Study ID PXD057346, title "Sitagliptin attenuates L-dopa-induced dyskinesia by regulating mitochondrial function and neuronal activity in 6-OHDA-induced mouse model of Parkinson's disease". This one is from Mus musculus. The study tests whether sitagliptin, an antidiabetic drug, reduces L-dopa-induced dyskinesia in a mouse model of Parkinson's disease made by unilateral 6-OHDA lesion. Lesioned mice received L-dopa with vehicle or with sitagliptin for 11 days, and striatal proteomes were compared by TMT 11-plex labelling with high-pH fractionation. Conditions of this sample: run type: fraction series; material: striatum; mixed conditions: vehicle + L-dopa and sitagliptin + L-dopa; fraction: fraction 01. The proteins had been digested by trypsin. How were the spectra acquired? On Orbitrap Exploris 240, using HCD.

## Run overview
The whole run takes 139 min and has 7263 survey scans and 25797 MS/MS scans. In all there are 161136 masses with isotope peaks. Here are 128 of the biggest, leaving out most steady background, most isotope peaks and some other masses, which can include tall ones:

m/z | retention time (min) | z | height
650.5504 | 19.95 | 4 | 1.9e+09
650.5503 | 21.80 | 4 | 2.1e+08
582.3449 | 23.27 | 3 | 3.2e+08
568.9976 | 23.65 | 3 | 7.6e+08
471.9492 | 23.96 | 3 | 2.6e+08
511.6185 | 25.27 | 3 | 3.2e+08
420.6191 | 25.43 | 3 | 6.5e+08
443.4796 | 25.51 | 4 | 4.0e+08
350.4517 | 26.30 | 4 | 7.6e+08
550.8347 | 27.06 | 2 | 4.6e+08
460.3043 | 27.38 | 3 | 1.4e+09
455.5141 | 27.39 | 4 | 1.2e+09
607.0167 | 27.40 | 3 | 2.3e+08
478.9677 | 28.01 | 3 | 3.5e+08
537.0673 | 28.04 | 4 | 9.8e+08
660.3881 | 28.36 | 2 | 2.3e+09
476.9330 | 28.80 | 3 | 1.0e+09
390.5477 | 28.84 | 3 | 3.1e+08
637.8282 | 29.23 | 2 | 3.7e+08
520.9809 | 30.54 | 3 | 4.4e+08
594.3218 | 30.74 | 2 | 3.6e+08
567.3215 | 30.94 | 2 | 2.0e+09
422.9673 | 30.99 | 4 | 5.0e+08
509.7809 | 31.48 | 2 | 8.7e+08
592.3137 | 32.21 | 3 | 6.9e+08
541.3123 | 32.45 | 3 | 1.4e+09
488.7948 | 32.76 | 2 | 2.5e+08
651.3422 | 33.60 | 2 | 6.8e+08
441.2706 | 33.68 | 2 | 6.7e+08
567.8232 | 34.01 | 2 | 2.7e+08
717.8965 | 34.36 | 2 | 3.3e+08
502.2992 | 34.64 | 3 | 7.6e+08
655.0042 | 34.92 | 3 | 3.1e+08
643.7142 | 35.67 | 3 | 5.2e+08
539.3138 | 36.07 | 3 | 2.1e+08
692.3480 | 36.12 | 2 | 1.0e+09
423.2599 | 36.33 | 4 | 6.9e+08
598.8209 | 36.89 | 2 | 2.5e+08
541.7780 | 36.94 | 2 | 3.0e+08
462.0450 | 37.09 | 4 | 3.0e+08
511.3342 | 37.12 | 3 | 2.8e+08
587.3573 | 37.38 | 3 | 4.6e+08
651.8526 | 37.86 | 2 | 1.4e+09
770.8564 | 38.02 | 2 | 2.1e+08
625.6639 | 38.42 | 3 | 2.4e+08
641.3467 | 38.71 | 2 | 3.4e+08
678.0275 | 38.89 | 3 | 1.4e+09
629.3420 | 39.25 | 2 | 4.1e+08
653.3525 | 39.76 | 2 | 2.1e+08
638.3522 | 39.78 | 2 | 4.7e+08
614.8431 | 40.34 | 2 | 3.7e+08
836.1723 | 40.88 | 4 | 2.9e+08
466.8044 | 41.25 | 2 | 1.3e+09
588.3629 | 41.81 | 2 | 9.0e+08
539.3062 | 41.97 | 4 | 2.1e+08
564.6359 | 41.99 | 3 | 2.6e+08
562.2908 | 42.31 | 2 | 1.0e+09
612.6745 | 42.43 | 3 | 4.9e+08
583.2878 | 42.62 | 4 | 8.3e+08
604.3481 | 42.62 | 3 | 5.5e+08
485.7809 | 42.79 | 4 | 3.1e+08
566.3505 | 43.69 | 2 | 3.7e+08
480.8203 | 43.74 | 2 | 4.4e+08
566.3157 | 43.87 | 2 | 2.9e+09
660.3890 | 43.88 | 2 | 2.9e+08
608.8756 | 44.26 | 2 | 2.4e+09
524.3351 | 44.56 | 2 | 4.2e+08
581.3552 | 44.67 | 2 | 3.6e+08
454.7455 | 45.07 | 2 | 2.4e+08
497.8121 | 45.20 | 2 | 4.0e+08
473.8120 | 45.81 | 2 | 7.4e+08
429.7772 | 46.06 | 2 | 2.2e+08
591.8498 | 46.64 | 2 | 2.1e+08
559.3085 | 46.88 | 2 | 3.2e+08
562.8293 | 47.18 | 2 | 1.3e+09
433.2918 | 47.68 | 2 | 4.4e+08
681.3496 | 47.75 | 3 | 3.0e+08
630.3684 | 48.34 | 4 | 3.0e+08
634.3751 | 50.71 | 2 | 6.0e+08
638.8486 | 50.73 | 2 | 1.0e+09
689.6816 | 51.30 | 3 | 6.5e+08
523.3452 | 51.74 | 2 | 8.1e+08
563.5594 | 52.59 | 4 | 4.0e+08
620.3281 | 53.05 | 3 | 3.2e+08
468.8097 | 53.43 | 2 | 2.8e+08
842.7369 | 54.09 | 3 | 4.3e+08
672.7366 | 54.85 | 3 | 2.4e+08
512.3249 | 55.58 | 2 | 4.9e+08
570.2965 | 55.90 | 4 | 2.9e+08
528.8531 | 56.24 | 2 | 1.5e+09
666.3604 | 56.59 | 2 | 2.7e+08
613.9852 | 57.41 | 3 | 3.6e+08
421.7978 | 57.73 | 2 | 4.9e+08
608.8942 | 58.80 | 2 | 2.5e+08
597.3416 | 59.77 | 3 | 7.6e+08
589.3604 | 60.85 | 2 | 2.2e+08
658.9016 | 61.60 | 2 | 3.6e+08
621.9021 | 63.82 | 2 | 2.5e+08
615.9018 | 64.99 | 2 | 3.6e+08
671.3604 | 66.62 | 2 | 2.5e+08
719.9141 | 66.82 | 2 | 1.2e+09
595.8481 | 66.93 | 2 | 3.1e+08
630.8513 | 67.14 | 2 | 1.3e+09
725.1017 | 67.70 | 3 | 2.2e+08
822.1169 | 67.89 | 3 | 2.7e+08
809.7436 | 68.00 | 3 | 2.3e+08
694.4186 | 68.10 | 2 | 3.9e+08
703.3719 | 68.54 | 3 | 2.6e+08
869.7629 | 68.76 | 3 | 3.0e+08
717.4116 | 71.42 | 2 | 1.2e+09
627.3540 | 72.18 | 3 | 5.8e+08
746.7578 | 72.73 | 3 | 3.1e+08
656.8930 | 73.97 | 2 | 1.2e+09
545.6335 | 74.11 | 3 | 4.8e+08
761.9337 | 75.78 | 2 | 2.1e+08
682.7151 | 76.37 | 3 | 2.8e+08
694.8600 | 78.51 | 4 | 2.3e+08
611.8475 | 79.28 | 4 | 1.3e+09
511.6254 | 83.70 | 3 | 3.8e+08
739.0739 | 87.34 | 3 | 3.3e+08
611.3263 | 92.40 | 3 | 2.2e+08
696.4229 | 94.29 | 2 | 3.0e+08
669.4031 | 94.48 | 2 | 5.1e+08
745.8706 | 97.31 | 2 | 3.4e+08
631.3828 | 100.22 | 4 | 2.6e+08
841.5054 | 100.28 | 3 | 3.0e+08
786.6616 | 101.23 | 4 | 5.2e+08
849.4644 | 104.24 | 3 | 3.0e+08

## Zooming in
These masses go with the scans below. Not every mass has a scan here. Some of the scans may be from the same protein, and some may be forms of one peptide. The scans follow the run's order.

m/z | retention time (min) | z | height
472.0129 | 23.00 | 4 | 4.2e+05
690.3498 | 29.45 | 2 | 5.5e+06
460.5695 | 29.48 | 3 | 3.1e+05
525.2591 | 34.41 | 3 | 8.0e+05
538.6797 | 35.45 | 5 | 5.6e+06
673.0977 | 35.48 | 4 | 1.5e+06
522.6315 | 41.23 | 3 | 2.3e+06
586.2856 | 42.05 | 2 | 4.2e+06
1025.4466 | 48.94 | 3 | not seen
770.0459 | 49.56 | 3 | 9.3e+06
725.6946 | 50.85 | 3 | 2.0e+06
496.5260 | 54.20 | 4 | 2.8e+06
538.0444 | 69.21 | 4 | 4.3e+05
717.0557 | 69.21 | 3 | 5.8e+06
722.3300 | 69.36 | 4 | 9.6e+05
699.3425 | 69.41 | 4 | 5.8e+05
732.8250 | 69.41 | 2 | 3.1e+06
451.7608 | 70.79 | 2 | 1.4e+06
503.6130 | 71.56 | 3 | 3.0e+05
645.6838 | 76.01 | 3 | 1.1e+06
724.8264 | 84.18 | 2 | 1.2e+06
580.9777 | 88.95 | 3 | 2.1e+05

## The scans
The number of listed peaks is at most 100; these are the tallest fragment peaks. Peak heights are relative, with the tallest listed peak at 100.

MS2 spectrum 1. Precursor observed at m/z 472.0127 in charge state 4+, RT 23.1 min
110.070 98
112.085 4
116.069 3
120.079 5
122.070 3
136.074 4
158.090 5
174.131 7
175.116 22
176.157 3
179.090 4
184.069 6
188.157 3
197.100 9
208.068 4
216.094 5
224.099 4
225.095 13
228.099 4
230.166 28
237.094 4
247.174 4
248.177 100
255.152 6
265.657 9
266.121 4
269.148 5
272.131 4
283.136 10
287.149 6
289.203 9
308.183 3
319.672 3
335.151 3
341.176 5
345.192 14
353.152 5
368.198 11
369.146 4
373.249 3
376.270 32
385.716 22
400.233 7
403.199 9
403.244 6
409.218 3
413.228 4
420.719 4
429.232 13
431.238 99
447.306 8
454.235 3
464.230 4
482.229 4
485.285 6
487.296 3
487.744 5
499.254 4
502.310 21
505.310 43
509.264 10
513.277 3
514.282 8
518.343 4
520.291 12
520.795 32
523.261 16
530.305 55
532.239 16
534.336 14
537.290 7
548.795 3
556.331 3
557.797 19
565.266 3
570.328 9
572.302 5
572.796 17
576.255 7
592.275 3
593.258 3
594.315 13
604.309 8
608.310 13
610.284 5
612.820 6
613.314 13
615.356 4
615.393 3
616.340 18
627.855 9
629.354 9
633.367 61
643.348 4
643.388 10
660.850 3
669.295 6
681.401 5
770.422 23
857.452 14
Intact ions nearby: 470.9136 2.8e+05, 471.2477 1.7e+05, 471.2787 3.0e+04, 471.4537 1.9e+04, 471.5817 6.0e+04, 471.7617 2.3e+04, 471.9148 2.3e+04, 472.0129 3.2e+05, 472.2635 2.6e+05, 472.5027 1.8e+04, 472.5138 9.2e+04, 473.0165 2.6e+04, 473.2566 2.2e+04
Leading candidate: [TMT6plex]-NSVLQSGLSHQEK[TMT6plex] [very strong]
From: AMP deaminase 3 (Ampd3, O08739)
Explained peaks:
110.070 → H immonium
197.100 → int SH-CO
216.094 → int QS
225.095 → int SH
230.166 → intact tag
266.121 → int HQ
308.183 → y3-H2O++
353.152 → int SHQ
376.270 → y1
385.716 → y4++
403.244 → a2
413.228 → b2-H2O
420.719 → y5-NH3++
429.232 → y5++
431.238 → b2
487.296 → y2-H2O
502.310 → a3
505.310 → y2
513.277 → b3-NH3
514.282 → y7++
530.305 → b3
548.795 → y8-H2O++
557.797 → y8++
612.820 → y9-H2O++
613.314 → y9-NH3++
615.356 → y3-H2O
615.393 → a4
616.340 → y3-NH3
633.367 → y3
643.388 → b4
770.422 → y4
857.452 → y5

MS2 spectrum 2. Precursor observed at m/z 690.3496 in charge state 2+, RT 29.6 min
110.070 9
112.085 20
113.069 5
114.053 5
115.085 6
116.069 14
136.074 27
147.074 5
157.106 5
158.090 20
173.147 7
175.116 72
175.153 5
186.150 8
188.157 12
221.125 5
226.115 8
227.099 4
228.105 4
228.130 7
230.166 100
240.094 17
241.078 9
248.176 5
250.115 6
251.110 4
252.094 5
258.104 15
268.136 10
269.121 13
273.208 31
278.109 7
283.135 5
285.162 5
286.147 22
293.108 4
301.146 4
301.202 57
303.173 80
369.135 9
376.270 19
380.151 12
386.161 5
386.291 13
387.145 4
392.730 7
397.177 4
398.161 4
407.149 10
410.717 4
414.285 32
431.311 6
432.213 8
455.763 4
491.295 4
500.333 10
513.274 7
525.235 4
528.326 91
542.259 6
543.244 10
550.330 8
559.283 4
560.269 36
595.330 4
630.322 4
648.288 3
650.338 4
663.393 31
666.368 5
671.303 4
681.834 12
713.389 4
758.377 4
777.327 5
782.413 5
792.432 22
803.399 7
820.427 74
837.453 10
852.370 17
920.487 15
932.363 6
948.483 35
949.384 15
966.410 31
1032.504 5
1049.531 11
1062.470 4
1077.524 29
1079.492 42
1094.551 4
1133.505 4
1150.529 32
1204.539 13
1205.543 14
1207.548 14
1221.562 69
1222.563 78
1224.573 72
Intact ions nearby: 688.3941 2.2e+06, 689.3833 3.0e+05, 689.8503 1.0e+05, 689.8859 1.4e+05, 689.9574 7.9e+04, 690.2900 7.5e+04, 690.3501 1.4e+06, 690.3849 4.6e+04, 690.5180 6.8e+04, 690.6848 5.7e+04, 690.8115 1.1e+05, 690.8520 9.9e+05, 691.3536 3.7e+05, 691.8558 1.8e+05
Leading candidate: [TMT6plex]-ALNYEQEQR [very strong]
From: Oxysterol-binding protein 2 (Osbp2, Q5QNQ6)
Explained peaks:
112.085 → R-NH3 immonium
136.074 → Y immonium
157.106 → y1-H2O
158.090 → y1-NH3
175.116 → y1
228.130 → int LN
230.166 → intact tag
240.094 → int EQ-H2O
250.115 → int NY-CO
258.104 → int EQ
273.208 → a1
278.109 → int NY
285.162 → y2-H2O
286.147 → y2-NH3
293.108 → int YE
301.202 → b1
303.173 → y2
369.135 → int EQE-H2O
386.161 → int QEQ
386.291 → a2
387.145 → int EQE
407.149 → int NYE
414.285 → b2
432.213 → y3
500.333 → a3
528.326 → b3
542.259 → y4-H2O
543.244 → y4-NH3
560.269 → y4
671.303 → y5-H2O
681.834 → p-NH3++
792.432 → a5
803.399 → b5-NH3
820.427 → b5
852.370 → y6
920.487 → a6
948.483 → b6
949.384 → y7-NH3
966.410 → y7
1049.531 → a7
1062.470 → y8-NH3
1077.524 → b7
1079.492 → y8

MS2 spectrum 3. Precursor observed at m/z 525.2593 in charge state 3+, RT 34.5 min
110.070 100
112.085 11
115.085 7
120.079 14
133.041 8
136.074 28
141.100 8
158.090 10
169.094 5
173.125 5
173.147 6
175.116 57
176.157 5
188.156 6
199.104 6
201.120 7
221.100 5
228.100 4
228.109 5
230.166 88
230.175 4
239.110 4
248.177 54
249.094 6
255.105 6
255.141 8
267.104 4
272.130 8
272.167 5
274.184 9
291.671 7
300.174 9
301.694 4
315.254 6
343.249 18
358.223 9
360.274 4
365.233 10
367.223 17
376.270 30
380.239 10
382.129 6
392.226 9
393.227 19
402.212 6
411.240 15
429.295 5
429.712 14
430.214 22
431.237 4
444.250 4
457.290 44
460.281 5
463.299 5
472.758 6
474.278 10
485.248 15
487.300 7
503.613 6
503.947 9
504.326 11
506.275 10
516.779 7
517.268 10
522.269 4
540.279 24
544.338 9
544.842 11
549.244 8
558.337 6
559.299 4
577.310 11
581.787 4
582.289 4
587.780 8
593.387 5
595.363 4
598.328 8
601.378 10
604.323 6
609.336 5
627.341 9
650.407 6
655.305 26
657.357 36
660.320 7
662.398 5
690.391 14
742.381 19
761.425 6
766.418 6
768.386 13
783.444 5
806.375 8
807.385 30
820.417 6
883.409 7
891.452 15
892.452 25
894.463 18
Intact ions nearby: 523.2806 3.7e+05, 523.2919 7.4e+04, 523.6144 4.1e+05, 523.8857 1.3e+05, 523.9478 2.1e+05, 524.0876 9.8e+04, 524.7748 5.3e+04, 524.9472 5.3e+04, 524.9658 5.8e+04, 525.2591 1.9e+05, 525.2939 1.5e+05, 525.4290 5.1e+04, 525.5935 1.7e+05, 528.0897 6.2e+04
Leading candidate: [TMT6plex]-LNM[Oxidation]SDLDEHVR [very strong]
From: AMP deaminase 3 (Ampd3, O08739)
Explained peaks:
110.070 → H immonium
112.085 → R-NH3 immonium
158.090 → y1-NH3
175.116 → y1
230.166 → intact tag
274.184 → y2
315.254 → a1
343.249 → b1
382.129 → int DEH
393.227 → y3-H2O
411.240 → y3
429.295 → a2
457.290 → b2
522.269 → y4-H2O
540.279 → y4
604.323 → b3
655.305 → y5
742.381 → b5-CH4SO
768.386 → y6
806.375 → b5
883.409 → y7

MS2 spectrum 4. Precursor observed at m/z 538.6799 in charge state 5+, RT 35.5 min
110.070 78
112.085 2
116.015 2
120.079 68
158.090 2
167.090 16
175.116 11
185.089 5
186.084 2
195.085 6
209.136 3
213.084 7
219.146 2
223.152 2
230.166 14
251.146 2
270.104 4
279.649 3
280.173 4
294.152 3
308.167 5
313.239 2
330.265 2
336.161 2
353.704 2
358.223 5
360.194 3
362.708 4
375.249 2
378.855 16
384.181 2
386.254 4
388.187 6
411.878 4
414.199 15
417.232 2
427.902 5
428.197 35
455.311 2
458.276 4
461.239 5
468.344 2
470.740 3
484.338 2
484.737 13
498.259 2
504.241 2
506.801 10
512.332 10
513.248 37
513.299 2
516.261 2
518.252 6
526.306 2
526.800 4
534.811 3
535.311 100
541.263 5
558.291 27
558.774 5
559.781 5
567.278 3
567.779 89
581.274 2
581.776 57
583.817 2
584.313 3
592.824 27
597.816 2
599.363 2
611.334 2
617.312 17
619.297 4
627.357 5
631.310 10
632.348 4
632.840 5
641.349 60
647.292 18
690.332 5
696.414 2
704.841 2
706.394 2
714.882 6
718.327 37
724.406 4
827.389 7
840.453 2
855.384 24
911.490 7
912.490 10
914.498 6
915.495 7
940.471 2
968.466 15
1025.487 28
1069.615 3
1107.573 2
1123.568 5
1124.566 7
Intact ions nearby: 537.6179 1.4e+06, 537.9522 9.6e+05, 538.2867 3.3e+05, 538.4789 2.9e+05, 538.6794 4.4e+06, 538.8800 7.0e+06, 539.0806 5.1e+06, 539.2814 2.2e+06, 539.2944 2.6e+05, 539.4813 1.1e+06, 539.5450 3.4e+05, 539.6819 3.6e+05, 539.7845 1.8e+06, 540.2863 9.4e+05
Leading candidate: [TMT6plex]-QC[Carbamidomethyl]EAHLGHVFPDGPK[TMT6plex]PTGQR [very strong]
From: Methionine-R-sulfoxide reductase B2, mitochondrial (Msrb2, Q78J03)
Explained peaks:
110.070 → H immonium
112.085 → R-NH3 immonium
120.079 → F immonium
158.090 → y1-NH3
167.090 → int GH-CO
175.116 → y1
185.089 → int PD-CO
186.084 → int GQ
195.085 → int GH
213.084 → int PD
223.152 → int HL-CO
230.166 → intact tag
251.146 → int HL
270.104 → int PDG
279.649 → y5++
294.152 → int GHV
308.167 → int HLG
358.223 → b1
360.194 → y3
384.181 → int PTGQ
388.187 → b8+++
427.902 → y10+++
428.197 → b5++
455.311 → int PK[TMT6plex]
458.276 → y6++
461.239 → y4
484.737 → b6++
504.241 → b7-H2O++
506.801 → y7++
512.332 → int GPK[TMT6plex]
513.248 → b7++
518.252 → b2
526.306 → y8-H2O++
526.800 → y8-NH3++
535.311 → y8++
541.263 → y5-NH3
558.291 → y5
581.776 → b8++
583.817 → y9-H2O++
584.313 → y9-NH3++
592.824 → y9++
619.297 → a3
627.357 → int DGPK[TMT6plex]
631.310 → b9++
632.348 → y10-H2O++
632.840 → y10-NH3++
641.349 → y10++
647.292 → b3
690.332 → a4
704.841 → b10++
714.882 → y11++
718.327 → b4
724.406 → int PDGPK[TMT6plex]
827.389 → a5
855.384 → b5
940.471 → a6
968.466 → b6
1025.487 → b7
1069.615 → y8

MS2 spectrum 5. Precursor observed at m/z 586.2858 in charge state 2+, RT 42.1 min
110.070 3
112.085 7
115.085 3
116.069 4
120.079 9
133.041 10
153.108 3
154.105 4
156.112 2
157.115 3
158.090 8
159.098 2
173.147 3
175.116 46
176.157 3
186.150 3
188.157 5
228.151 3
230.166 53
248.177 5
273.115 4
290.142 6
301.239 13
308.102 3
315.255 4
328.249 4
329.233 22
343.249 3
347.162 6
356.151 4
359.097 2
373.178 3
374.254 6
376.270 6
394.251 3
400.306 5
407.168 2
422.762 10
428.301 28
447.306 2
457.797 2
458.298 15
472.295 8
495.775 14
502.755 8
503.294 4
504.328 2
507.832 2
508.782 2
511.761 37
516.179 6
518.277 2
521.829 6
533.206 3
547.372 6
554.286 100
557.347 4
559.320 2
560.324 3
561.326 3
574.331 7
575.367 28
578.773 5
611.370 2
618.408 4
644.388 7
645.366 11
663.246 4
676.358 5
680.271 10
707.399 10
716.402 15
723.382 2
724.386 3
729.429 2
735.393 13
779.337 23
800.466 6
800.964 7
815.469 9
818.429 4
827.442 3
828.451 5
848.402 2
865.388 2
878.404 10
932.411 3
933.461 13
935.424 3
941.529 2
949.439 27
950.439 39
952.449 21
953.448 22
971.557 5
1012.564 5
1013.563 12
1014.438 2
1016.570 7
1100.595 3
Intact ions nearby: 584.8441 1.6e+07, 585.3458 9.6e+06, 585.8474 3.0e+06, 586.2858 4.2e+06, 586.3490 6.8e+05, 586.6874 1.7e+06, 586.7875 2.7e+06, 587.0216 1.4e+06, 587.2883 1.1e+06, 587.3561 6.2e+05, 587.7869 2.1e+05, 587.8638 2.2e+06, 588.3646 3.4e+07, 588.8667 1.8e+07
Leading candidate: [TMT6plex]-VVFC[Carbamidomethyl]M[Oxidation]DR [very strong]
From: DnaJ homolog subfamily C member 7 (Dnajc7, Q9QYI3)
Explained peaks:
112.085 → R-NH3 immonium
120.079 → F immonium
133.041 → C(cam) immonium
158.090 → y1-NH3
175.116 → y1
230.166 → intact tag
273.115 → y2-NH3
290.142 → y2
301.239 → a1
329.233 → b1
373.178 → y3-CH4SO
400.306 → a2
407.168 → int VFC[Carbamidomethyl]
428.301 → b2
533.206 → y4-CH4SO
547.372 → a3
554.286 → p-CH4SO++
575.367 → b3
680.271 → y5-CH4SO
707.399 → a4
735.393 → b4
779.337 → y6-CH4SO
818.429 → b5-CH4SO
933.461 → b6-CH4SO

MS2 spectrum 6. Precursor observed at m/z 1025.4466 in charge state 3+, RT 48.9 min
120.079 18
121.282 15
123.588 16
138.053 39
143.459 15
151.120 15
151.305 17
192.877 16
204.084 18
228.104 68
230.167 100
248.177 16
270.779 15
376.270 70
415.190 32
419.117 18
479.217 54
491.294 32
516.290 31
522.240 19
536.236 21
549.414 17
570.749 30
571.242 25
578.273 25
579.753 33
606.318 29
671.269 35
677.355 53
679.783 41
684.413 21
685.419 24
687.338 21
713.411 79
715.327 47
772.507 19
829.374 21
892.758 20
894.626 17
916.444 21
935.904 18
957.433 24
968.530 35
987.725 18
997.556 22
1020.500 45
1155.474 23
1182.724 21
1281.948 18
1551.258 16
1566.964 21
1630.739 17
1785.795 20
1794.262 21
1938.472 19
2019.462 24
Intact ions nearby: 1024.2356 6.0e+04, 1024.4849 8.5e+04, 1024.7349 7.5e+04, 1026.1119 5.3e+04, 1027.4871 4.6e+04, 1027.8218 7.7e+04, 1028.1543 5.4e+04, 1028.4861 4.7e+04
Leading candidate: [TMT6plex]-STC[Carbamidomethyl]HNQNSMSIC[Carbamidomethyl]EEFSQQADDK[TMT6plex] [very strong]
From: Pregnancy zone protein (Pzp, Q61838)
Explained peaks:
120.079 → F immonium
230.167 → intact tag
376.270 → y1
415.190 → b5++
419.117 → int C[Carbamidomethyl]EE
479.217 → b6++
491.294 → y2
536.236 → b7++
570.749 → b8-H2O++
571.242 → b8-NH3++
578.273 → b3
579.753 → b8++
606.318 → y3
677.355 → y4
679.783 → b10-H2O++
687.338 → a4
715.327 → b4
829.374 → b5
916.444 → y6-NH3
957.433 → b6
1020.500 → y7
1785.795 → y13

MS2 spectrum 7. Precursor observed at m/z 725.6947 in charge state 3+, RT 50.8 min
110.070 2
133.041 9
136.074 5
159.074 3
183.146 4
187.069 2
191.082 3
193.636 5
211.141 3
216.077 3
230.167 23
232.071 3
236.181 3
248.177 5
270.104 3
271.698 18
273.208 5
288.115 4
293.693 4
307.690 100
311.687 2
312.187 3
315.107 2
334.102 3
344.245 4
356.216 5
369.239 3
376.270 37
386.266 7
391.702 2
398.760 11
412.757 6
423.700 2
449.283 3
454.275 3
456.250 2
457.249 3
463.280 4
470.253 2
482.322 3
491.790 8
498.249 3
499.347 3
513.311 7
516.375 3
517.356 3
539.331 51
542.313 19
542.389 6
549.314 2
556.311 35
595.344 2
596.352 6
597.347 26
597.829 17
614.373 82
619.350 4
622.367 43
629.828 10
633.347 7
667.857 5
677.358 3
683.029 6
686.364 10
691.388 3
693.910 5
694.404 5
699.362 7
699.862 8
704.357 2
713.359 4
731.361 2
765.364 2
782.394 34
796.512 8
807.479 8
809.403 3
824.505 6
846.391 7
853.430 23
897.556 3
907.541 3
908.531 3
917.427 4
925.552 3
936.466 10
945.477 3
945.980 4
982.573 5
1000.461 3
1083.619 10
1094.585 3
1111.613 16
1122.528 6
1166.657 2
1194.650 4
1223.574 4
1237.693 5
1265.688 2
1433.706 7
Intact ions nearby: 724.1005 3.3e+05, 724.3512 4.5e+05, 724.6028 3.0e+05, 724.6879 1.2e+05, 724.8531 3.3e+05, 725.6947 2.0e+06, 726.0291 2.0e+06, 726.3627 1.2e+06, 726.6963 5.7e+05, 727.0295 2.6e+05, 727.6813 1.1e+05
Leading candidate: [TMT6plex]-RLDPLTGEM[Oxidation]AC[Carbamidomethyl]M[Oxidation]YK[TMT6plex] [very strong]
From: Oxysterol-binding protein 2 (Osbp2, Q5QNQ6)
Explained peaks:
133.041 → C(cam) immonium
136.074 → Y immonium
159.074 → int TG
183.146 → int PL-CO
187.069 → int GE
193.636 → b1++
211.141 → int PL
230.167 → intact tag
232.071 → int AC[Carbamidomethyl]
270.104 → int TGE-H2O
288.115 → int TGE
307.690 → b3++
312.187 → int PLT
334.102 → int GEM[Oxidation]
356.216 → b4++
376.270 → y1
386.266 → b1
391.702 → y4-CH4SO++
412.757 → b5++
423.700 → y4++
454.275 → b6-H2O++
463.280 → b6++
482.322 → b2-NH3
491.790 → b7++
498.249 → int PLTGE
499.347 → b2
539.331 → y2
556.311 → b8++
597.347 → b3-NH3
614.373 → b3
622.367 → y3-CH4SO
629.828 → b9++
686.364 → y3
694.404 → b4-NH3
704.357 → p-CH4SO+++
782.394 → y4-CH4SO
796.512 → a5
807.479 → b5-NH3
824.505 → b5
846.391 → y4
853.430 → y5-CH4SO
897.556 → a6
907.541 → b6-H2O
908.531 → b6-NH3
917.427 → y5
925.552 → b6
982.573 → b7
1000.461 → y6-CH4SO
1083.619 → a8
1094.585 → b8-NH3
1111.613 → b8
1194.650 → b9-CH4SO
1265.688 → b10-CH4SO

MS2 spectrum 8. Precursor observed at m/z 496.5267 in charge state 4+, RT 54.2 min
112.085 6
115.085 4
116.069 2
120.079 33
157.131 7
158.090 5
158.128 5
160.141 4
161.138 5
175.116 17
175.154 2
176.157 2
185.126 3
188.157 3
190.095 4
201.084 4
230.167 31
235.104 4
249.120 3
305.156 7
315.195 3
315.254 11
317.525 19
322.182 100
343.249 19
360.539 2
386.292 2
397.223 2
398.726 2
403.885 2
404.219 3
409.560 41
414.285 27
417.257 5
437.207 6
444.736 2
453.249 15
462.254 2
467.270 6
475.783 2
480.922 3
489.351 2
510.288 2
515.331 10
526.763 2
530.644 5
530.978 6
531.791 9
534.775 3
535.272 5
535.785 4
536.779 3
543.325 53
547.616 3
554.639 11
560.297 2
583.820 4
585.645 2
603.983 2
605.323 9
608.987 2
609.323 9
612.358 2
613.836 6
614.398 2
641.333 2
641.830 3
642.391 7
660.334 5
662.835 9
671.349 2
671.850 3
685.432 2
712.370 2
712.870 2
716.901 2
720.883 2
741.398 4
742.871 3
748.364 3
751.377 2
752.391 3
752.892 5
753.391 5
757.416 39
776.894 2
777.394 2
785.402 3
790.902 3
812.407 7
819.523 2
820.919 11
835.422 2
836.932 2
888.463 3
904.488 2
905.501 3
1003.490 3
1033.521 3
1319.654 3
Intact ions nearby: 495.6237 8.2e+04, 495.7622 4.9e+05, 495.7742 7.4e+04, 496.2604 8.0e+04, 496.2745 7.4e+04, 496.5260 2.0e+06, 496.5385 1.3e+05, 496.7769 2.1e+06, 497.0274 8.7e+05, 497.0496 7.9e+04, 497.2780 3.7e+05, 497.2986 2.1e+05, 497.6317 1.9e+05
Leading candidate: [TMT6plex]-IAEVDFEK[TMT6plex]RDFR [very strong]
From: DnaJ homolog subfamily C member 7 (Dnajc7, Q9QYI3)
Explained peaks:
112.085 → R-NH3 immonium
120.079 → F immonium
158.090 → y1-NH3
175.116 → y1
201.084 → int AE
230.167 → intact tag
305.156 → y2-NH3
315.254 → a1
317.525 → y5+++
322.182 → y2
343.249 → b1
360.539 → y6+++
386.292 → a2
409.560 → y7+++
414.285 → b2
437.207 → y3
467.270 → y5-NH3++
475.783 → y5++
480.922 → y9+++
515.331 → a3
531.791 → y6-NH3++
543.325 → b3
547.616 → y11+++
554.639 → b10+++
605.323 → y7-NH3++
613.836 → y7++
614.398 → a4
642.391 → b4
662.835 → y8-NH3++
671.349 → y8++
671.850 → y8++ isotope
712.370 → y9-NH3++
712.870 → y9-NH3++ isotope
720.883 → y9++
757.416 → b5
776.894 → y10-NH3++
777.394 → y10-NH3++ isotope
785.402 → y10++
812.407 → y11-NH3++
820.919 → y11++
904.488 → b6
1033.521 → b7

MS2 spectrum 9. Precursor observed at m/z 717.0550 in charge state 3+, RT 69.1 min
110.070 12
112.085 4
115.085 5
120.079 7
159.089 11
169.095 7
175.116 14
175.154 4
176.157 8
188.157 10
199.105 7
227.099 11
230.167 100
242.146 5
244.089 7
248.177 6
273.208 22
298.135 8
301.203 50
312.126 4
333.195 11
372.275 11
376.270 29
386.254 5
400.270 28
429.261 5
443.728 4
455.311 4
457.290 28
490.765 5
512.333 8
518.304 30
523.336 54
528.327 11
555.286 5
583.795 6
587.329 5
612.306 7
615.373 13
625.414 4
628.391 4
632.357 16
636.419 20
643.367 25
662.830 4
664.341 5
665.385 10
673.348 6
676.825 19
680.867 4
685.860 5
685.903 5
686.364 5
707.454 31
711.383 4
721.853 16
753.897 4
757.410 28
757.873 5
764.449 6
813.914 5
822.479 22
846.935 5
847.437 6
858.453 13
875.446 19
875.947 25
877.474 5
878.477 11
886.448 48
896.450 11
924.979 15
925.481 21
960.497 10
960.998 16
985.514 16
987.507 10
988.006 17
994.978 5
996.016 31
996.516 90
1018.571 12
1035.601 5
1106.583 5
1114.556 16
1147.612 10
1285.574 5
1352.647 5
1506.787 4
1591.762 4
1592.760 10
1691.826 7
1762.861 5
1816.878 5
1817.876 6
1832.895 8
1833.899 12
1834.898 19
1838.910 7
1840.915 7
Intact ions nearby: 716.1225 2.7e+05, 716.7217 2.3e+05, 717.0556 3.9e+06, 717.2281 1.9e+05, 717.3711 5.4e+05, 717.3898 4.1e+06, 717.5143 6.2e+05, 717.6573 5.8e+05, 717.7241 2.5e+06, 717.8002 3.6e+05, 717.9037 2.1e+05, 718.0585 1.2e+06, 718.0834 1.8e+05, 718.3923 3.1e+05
Leading candidate: [TMT6plex]-AVGWNEVEGRDAIFK[TMT6plex] [very strong]
From: Pterin-4-alpha-carbinolamine dehydratase (Pcbd1, P61458)
Explained peaks:
112.085 → R-NH3 immonium
120.079 → F immonium
159.089 → W immonium
230.167 → intact tag
244.089 → int NE
273.208 → a1
301.203 → b1
372.275 → a2
376.270 → y1
400.270 → b2
457.290 → b3
518.304 → y7++
523.336 → y2
615.373 → a4
632.357 → y9++
636.419 → y3
643.367 → b4
664.341 → b10++
707.454 → y4
711.383 → p-NH3+++
721.853 → b11++
753.897 → y11++
757.410 → b5
813.914 → b13++
822.479 → y5
846.935 → y12++
847.437 → y12++ isotope
858.453 → a6
875.446 → y13++
875.947 → y13++ isotope
886.448 → b6
924.979 → y14++
925.481 → y14++ isotope
985.514 → b7
1018.571 → y7-NH3
1035.601 → y7
1114.556 → b8
1147.612 → y8-NH3
1506.787 → y11

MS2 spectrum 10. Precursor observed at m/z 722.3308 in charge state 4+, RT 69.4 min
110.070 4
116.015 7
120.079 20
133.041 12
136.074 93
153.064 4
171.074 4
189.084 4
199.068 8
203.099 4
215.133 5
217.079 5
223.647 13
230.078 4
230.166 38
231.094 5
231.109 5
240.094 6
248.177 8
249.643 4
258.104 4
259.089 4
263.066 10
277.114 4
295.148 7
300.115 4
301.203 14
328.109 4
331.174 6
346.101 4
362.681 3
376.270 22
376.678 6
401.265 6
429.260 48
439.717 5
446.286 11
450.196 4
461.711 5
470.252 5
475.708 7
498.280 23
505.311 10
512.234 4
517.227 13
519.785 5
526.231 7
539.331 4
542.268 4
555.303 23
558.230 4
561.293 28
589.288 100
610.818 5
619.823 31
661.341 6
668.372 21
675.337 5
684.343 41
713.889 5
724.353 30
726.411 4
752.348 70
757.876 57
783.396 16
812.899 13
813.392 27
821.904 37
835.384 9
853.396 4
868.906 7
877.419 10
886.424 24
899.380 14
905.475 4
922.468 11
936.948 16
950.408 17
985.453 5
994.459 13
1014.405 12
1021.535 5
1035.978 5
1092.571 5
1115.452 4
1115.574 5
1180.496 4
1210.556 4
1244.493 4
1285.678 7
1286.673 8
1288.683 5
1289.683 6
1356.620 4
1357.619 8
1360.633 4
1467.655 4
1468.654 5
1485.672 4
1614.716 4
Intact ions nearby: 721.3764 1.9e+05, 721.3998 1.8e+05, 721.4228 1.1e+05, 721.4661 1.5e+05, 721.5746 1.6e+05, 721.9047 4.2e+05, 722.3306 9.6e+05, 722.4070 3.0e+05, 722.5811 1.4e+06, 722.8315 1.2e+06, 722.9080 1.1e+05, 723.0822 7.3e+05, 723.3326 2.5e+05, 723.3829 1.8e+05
Leading candidate: [TMT6plex]-AQC[Carbamidomethyl]YM[Oxidation]DTEQFEEAVRDYEK[TMT6plex] [very strong]
From: DnaJ homolog subfamily C member 7 (Dnajc7, Q9QYI3)
Explained peaks:
120.079 → F immonium
133.041 → C(cam) immonium
136.074 → Y immonium
189.084 → int DT-CO
199.068 → int DT-H2O
203.099 → int TE-CO
217.079 → int DT
230.166 → intact tag
231.094 → int TE
240.094 → int EQ-H2O
258.104 → int EQ
259.089 → int EE
263.066 → int M[Oxidation]D
277.114 → int FE
301.203 → b1
376.270 → y1
401.265 → a2
429.260 → b2
470.252 → y5++
505.311 → y2
519.785 → y6++
555.303 → y7++
561.293 → a3
589.288 → b3
610.818 → y8-H2O++
619.823 → y8++
668.372 → y3
675.337 → y9-H2O++
684.343 → y9++
724.353 → a4
752.348 → b4
757.876 → y10++
783.396 → y4
812.899 → y11-H2O++
813.392 → y11-NH3++
821.904 → y11++
835.384 → b5-CH4SO
877.419 → y12-H2O++
886.424 → y12++
899.380 → b5
922.468 → y5-NH3
936.948 → y13++
950.408 → b6-CH4SO
985.453 → y14-H2O++
994.459 → y14++
1014.405 → b6
1021.535 → y6-NH3
1092.571 → y7-NH3
1115.452 → b7
1180.496 → b8-CH4SO
1244.493 → b8

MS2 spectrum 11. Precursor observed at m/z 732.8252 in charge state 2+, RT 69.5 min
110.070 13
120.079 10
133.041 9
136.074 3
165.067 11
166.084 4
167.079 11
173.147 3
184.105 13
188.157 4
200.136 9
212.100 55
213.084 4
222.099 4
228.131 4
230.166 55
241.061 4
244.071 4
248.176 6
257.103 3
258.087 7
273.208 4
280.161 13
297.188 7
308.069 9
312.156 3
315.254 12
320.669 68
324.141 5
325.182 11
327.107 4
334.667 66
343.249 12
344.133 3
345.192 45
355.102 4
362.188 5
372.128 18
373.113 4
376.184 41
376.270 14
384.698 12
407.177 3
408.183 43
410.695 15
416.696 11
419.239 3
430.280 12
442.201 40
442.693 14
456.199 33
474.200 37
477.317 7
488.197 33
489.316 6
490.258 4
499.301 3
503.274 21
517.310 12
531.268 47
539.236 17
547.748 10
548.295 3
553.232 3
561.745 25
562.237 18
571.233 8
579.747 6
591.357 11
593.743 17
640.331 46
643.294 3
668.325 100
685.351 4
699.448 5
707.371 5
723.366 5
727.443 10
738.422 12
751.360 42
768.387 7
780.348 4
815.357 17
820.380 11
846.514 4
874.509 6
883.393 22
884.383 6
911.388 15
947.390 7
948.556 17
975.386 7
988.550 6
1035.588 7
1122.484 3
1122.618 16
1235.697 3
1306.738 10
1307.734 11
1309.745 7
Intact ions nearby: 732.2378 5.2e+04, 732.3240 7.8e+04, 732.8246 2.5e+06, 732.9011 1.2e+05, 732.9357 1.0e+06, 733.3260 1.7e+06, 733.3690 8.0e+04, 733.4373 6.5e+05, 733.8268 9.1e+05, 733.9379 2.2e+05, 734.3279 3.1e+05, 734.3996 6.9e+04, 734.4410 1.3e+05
Leading candidate: [TMT6plex]-DWHM[Oxidation]C[Carbamidomethyl]PNIF [very strong]
From: Oxysterol-binding protein 2 (Osbp2, Q5QNQ6)
Explained peaks:
110.070 → H immonium
120.079 → F immonium
133.041 → C(cam) immonium
166.084 → y1
230.166 → intact tag
325.182 → int PNI
345.192 → b1
372.128 → int C[Carbamidomethyl]PN
376.184 → y3-NH3
408.183 → b4++
488.197 → b5++
490.258 → y4
503.274 → a2
531.268 → b2
593.743 → b7++
640.331 → a3
668.325 → b3
751.360 → b4-CH4SO
815.357 → b4
911.388 → b5-CH4SO
947.390 → a5
975.386 → b5
1122.484 → b7-CH4SO
Probable second peptide in the scan: [TMT6plex]-ISSPLFNTK[TMT6plex]/2 at m/z 732.93, with y1 376.270, b2 430.280, y2 477.317, b3 517.310, y3 591.357, b5 727.443, y4 738.422, b6 874.509, y6 948.556, b7 988.550, y7 1035.588, y8 1122.618

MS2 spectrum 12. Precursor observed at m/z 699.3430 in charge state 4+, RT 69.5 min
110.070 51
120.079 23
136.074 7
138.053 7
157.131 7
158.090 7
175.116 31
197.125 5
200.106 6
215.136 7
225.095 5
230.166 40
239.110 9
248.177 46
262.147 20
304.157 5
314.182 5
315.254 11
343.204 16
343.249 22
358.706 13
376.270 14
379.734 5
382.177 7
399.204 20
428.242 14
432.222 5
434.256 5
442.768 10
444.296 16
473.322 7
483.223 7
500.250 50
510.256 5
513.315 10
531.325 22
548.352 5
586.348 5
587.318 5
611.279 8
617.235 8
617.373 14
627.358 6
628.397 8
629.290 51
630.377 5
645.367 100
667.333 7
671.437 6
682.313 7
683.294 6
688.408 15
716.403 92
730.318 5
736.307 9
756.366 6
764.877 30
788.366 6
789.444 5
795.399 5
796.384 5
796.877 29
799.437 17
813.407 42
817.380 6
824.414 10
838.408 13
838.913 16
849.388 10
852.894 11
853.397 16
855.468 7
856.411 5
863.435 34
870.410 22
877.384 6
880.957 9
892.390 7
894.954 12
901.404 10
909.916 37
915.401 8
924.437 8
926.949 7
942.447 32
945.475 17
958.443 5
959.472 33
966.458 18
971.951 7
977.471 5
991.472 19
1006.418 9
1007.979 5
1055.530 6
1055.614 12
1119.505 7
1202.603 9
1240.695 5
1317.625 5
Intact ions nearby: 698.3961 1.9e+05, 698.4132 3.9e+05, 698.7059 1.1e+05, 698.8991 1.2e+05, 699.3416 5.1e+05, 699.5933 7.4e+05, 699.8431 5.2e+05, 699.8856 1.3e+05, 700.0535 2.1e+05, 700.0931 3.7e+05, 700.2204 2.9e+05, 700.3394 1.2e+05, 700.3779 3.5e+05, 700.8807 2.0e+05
Leading candidate: [TMT6plex]-ITSNAM[Oxidation]INAC[Carbamidomethyl]RDFLELAETHSR [very strong]
From: Oxysterol-binding protein 2 (Osbp2, Q5QNQ6)
Explained peaks:
110.070 → H immonium
120.079 → F immonium
158.090 → y1-NH3
175.116 → y1
200.106 → y3++
225.095 → int HS
230.166 → intact tag
239.110 → int TH
262.147 → y2
315.254 → a1
343.249 → b1
382.177 → y3-NH3
399.204 → y3
444.296 → b2
483.223 → y4-NH3
500.250 → y4
513.315 → b3-H2O
531.325 → b3
611.279 → y5-H2O
617.373 → a4
627.358 → b4-H2O
629.290 → y5
645.367 → b4
682.313 → y6-H2O
683.294 → y6-NH3
688.408 → a5
716.403 → b5
788.366 → b12-NH3++
795.399 → y7-H2O
796.384 → y7-NH3
796.877 → b12++
799.437 → b6-CH4SO
813.407 → y7
817.380 → y13++
852.894 → y14++
853.397 → y14++ isotope
863.435 → b6
870.410 → b13++
901.404 → y15-NH3++
909.916 → y15++
924.437 → y8-H2O
926.949 → b14++
942.447 → y8
966.458 → y16++
991.472 → b15++
1055.530 → y9
1202.603 → y10
1317.625 → y11

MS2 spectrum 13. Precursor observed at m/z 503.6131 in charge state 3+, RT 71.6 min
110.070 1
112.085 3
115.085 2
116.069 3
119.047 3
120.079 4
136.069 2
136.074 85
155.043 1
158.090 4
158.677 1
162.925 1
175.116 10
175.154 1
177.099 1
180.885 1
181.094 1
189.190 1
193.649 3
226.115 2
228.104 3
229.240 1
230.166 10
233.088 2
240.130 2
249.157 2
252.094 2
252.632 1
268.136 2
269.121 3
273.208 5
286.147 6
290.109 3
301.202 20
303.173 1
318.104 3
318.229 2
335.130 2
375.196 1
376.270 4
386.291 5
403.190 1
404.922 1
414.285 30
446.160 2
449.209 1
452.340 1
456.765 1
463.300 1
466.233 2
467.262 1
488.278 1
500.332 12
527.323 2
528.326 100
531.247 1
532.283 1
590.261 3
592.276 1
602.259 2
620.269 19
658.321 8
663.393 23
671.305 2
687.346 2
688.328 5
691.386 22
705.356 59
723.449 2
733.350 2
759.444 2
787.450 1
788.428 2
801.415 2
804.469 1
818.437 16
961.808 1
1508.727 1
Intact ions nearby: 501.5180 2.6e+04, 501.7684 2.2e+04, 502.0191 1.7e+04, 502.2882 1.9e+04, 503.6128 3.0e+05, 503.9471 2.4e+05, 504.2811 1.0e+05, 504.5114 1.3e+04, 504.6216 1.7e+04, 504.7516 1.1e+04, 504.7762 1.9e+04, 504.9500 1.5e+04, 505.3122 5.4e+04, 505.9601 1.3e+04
Leading candidate: [TMT6plex]-AINYLIS[Dehydrated]GYQR [strong]
From: Pregnancy zone protein (Pzp, Q61838)
Explained peaks:
112.085 → R-NH3 immonium
136.074 → Y immonium
158.090 → y1-NH3
175.116 → y1
230.166 → intact tag
240.130 → int IS[Dehydrated]G
273.208 → a1
286.147 → y2-NH3
290.109 → int S[Dehydrated]GY
301.202 → b1
303.173 → y2
386.291 → a2
403.190 → int IS[Dehydrated]GY
414.285 → b2
449.209 → y3-NH3
466.233 → y3
500.332 → a3
528.326 → b3
592.276 → y5
663.393 → a4
687.346 → y6-H2O
688.328 → y6-NH3
691.386 → b4
705.356 → y6
787.450 → b5-NH3
801.415 → y7-NH3
804.469 → b5
818.437 → y7

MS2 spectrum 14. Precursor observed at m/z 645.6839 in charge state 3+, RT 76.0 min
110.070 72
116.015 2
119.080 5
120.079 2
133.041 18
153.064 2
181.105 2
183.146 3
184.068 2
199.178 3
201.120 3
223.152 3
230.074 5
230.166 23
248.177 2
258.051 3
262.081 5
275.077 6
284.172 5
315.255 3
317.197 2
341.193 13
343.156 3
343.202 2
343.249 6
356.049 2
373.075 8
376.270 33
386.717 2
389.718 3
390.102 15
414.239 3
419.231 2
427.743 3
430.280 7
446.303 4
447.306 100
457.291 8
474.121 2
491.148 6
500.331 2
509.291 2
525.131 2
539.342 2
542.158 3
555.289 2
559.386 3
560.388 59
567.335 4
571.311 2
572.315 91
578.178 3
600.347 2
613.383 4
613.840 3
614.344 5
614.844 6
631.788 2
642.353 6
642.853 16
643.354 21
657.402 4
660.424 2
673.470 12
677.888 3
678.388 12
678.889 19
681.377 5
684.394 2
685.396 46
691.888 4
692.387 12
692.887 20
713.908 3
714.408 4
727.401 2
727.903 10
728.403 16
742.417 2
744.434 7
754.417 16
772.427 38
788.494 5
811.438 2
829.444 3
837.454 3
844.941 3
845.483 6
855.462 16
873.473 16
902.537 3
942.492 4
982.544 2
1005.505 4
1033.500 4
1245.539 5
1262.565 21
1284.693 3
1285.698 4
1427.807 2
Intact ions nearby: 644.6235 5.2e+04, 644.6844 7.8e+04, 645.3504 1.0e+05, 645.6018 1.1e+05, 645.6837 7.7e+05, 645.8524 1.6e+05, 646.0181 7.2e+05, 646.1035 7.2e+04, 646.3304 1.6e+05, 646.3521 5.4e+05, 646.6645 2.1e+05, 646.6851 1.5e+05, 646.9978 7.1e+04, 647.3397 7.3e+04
Leading candidate: [TMT6plex]-LNDLSTC[Carbamidomethyl]NDLIAK[TMT6plex] [very strong]
From: Oxysterol-binding protein 2 (Osbp2, Q5QNQ6)
Explained peaks:
133.041 → C(cam) immonium
201.120 → int LS
230.074 → int ND
230.166 → intact tag
262.081 → int TC[Carbamidomethyl]
275.077 → int C[Carbamidomethyl]N
315.255 → a1
343.156 → int NDL
343.249 → b1
376.270 → y1
390.102 → int C[Carbamidomethyl]ND
430.280 → y2-NH3
447.306 → y2
457.291 → b2
491.148 → int TC[Carbamidomethyl]ND
555.289 → b3-NH3
560.388 → y3
572.315 → b3
657.402 → a4
673.470 → y4
685.396 → b4
744.434 → a5
754.417 → b5-H2O
772.427 → b5
788.494 → y5
845.483 → a6
855.462 → b6-H2O
873.473 → b6
902.537 → y6
1005.505 → a7
1033.500 → b7
1245.539 → b9-NH3
1262.565 → b9

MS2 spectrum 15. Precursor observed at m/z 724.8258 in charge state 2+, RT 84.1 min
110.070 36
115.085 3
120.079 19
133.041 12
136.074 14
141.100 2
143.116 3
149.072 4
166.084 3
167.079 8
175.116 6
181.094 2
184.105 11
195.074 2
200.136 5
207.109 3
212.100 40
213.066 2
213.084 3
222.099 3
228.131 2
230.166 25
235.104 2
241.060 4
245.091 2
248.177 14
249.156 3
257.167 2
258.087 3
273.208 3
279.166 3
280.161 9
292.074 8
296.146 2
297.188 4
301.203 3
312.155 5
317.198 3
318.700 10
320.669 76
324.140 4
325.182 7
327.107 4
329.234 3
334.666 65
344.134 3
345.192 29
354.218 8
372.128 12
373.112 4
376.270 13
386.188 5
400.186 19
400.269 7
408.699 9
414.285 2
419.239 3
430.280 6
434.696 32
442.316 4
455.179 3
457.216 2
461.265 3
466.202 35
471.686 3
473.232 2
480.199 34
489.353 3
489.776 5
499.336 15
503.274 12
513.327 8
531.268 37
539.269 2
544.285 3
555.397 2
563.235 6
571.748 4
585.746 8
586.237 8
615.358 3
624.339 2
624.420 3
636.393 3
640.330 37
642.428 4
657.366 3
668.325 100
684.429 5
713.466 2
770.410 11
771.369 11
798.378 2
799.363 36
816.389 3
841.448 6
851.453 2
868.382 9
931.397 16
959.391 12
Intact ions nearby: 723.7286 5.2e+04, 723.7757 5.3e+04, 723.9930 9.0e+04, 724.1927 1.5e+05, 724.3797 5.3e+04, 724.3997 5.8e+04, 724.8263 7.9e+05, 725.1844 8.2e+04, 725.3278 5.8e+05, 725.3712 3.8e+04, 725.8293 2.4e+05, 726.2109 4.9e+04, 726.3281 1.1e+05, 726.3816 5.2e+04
Compared with scan 11, this peptide measures about 16.00 Da lighter. Shared peaks include that scan's b1, b2, b3 and y1. Shifted by that mass, divided by the ion's charge: scan 11's b4 to 799.363, b4++ to 400.186, b5 to 959.391, b5++ to 480.199, b7++ to 585.746.
Leading candidate: [TMT6plex]-DWHMC[Carbamidomethyl]PNIF [very strong]
From: Oxysterol-binding protein 2 (Osbp2, Q5QNQ6)
Explained peaks:
110.070 → H immonium
120.079 → F immonium
133.041 → C(cam) immonium
166.084 → y1
230.166 → intact tag
279.166 → y2
317.198 → a1
325.182 → int PNI
345.192 → b1
372.128 → int C[Carbamidomethyl]PN
400.186 → b4++
455.179 → int WHM
473.232 → y4-NH3
480.199 → b5++
503.274 → a2
531.268 → b2
585.746 → b7++
640.330 → a3
668.325 → b3
771.369 → a4
799.363 → b4
931.397 → a5
959.391 → b5

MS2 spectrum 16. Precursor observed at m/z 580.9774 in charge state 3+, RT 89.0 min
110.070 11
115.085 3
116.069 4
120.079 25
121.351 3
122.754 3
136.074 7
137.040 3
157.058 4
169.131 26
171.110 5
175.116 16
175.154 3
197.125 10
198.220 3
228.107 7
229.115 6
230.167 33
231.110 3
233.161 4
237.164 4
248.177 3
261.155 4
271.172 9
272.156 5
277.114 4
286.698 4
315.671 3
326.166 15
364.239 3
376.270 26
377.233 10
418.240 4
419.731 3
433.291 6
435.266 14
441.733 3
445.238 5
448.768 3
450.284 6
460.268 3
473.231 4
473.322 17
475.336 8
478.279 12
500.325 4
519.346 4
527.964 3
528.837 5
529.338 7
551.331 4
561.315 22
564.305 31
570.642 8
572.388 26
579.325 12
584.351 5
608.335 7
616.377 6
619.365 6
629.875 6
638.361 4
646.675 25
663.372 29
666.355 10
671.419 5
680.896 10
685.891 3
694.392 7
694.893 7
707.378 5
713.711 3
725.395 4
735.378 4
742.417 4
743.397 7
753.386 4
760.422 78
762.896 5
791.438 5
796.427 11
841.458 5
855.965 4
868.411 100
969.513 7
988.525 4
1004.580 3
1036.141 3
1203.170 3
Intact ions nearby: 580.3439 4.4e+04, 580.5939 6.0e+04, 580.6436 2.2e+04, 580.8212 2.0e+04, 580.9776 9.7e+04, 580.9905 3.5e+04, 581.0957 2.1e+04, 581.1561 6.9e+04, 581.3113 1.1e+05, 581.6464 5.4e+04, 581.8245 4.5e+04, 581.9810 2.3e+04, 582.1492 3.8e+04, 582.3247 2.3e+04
Leading candidate: [TMT6plex]-FTTSSDIPVEFIR [very strong]
From: Protein C3orf33 homolog (Q8BN57)
Explained peaks:
120.079 → F immonium
169.131 → int PV-CO
175.116 → y1
197.125 → int PV
229.115 → int DI
230.167 → intact tag
233.161 → int FI-CO
261.155 → int FI
271.172 → y2-NH3
277.114 → int EF
326.166 → int DIP
377.233 → b1
418.240 → y3-NH3
435.266 → y3
450.284 → a2
460.268 → b2-H2O
473.231 → int PVEF
478.279 → b2
551.331 → a3
561.315 → b3-H2O
564.305 → y4
579.325 → b3
638.361 → a4
663.372 → y5
666.355 → b4
725.395 → a5
735.378 → b5-H2O
742.417 → y6-H2O
743.397 → y6-NH3
753.386 → b5
760.422 → y6
868.411 → b6
988.525 → y8

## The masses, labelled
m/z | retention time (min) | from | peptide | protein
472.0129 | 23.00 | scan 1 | [TMT6plex]-NSVLQSGLSHQEK[TMT6plex] | Ampd3
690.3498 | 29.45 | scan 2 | [TMT6plex]-ALNYEQEQR | Osbp2
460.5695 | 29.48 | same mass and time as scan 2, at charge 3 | [TMT6plex]-ALNYEQEQR | Osbp2
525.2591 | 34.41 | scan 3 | [TMT6plex]-LNM[Oxidation]SDLDEHVR | Ampd3
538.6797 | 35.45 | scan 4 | [TMT6plex]-QC[Carbamidomethyl]EAHLGHVFPDGPK[TMT6plex]PTGQR | Msrb2
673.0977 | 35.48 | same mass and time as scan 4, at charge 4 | [TMT6plex]-QC[Carbamidomethyl]EAHLGHVFPDGPK[TMT6plex]PTGQR | Msrb2
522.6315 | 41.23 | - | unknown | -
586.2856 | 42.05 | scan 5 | [TMT6plex]-VVFC[Carbamidomethyl]M[Oxidation]DR | Dnajc7
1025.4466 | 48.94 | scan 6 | [TMT6plex]-STC[Carbamidomethyl]HNQNSMSIC[Carbamidomethyl]EEFSQQADDK[TMT6plex] | Pzp
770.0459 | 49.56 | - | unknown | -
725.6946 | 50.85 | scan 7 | [TMT6plex]-RLDPLTGEM[Oxidation]AC[Carbamidomethyl]M[Oxidation]YK[TMT6plex] | Osbp2
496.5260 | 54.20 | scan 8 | [TMT6plex]-IAEVDFEK[TMT6plex]RDFR | Dnajc7
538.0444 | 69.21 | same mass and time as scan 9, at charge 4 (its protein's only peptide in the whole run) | [TMT6plex]-AVGWNEVEGRDAIFK[TMT6plex] | Pcbd1 (rests on one peptide)
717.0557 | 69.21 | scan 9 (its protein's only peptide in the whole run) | [TMT6plex]-AVGWNEVEGRDAIFK[TMT6plex] | Pcbd1 (rests on one peptide)
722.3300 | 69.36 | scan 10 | [TMT6plex]-AQC[Carbamidomethyl]YM[Oxidation]DTEQFEEAVRDYEK[TMT6plex] | Dnajc7
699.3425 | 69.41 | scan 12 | [TMT6plex]-ITSNAM[Oxidation]INAC[Carbamidomethyl]RDFLELAETHSR | Osbp2
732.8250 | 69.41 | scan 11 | [TMT6plex]-DWHM[Oxidation]C[Carbamidomethyl]PNIF | Osbp2
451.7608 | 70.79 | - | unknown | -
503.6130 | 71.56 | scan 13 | [TMT6plex]-AINYLIS[Dehydrated]GYQR | Pzp
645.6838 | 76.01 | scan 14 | [TMT6plex]-LNDLSTC[Carbamidomethyl]NDLIAK[TMT6plex] | Osbp2
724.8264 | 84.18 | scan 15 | [TMT6plex]-DWHMC[Carbamidomethyl]PNIF | Osbp2
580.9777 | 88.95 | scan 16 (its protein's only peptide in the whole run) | [TMT6plex]-FTTSSDIPVEFIR | Protein C3orf33 homolog (Q8BN57) (rests on one peptide)

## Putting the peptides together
- Scans 1 and 3: 2 peptides of AMP deaminase 3 (Ampd3, O08739). These scans cover residues 8-18 and 698-710 of its 766 residues.
- Scans 2, 7, 11, 12, 14 and 15: 5 peptides of Oxysterol-binding protein 2 (Osbp2, Q5QNQ6). These scans cover residues 311-323, 360-381, 386-394, 876-889 and 900-908 of its 908 residues.
- Scans 5, 8 and 10: 3 peptides of DnaJ homolog subfamily C member 7 (Dnajc7, Q9QYI3). These scans cover residues 148-159, 161-167 and 335-353 of its 494 residues.
- Scans 6 and 13: 2 peptides of Pregnancy zone protein (Pzp, Q61838). These scans cover residues 275-296 and 1016-1026 of its 1495 residues.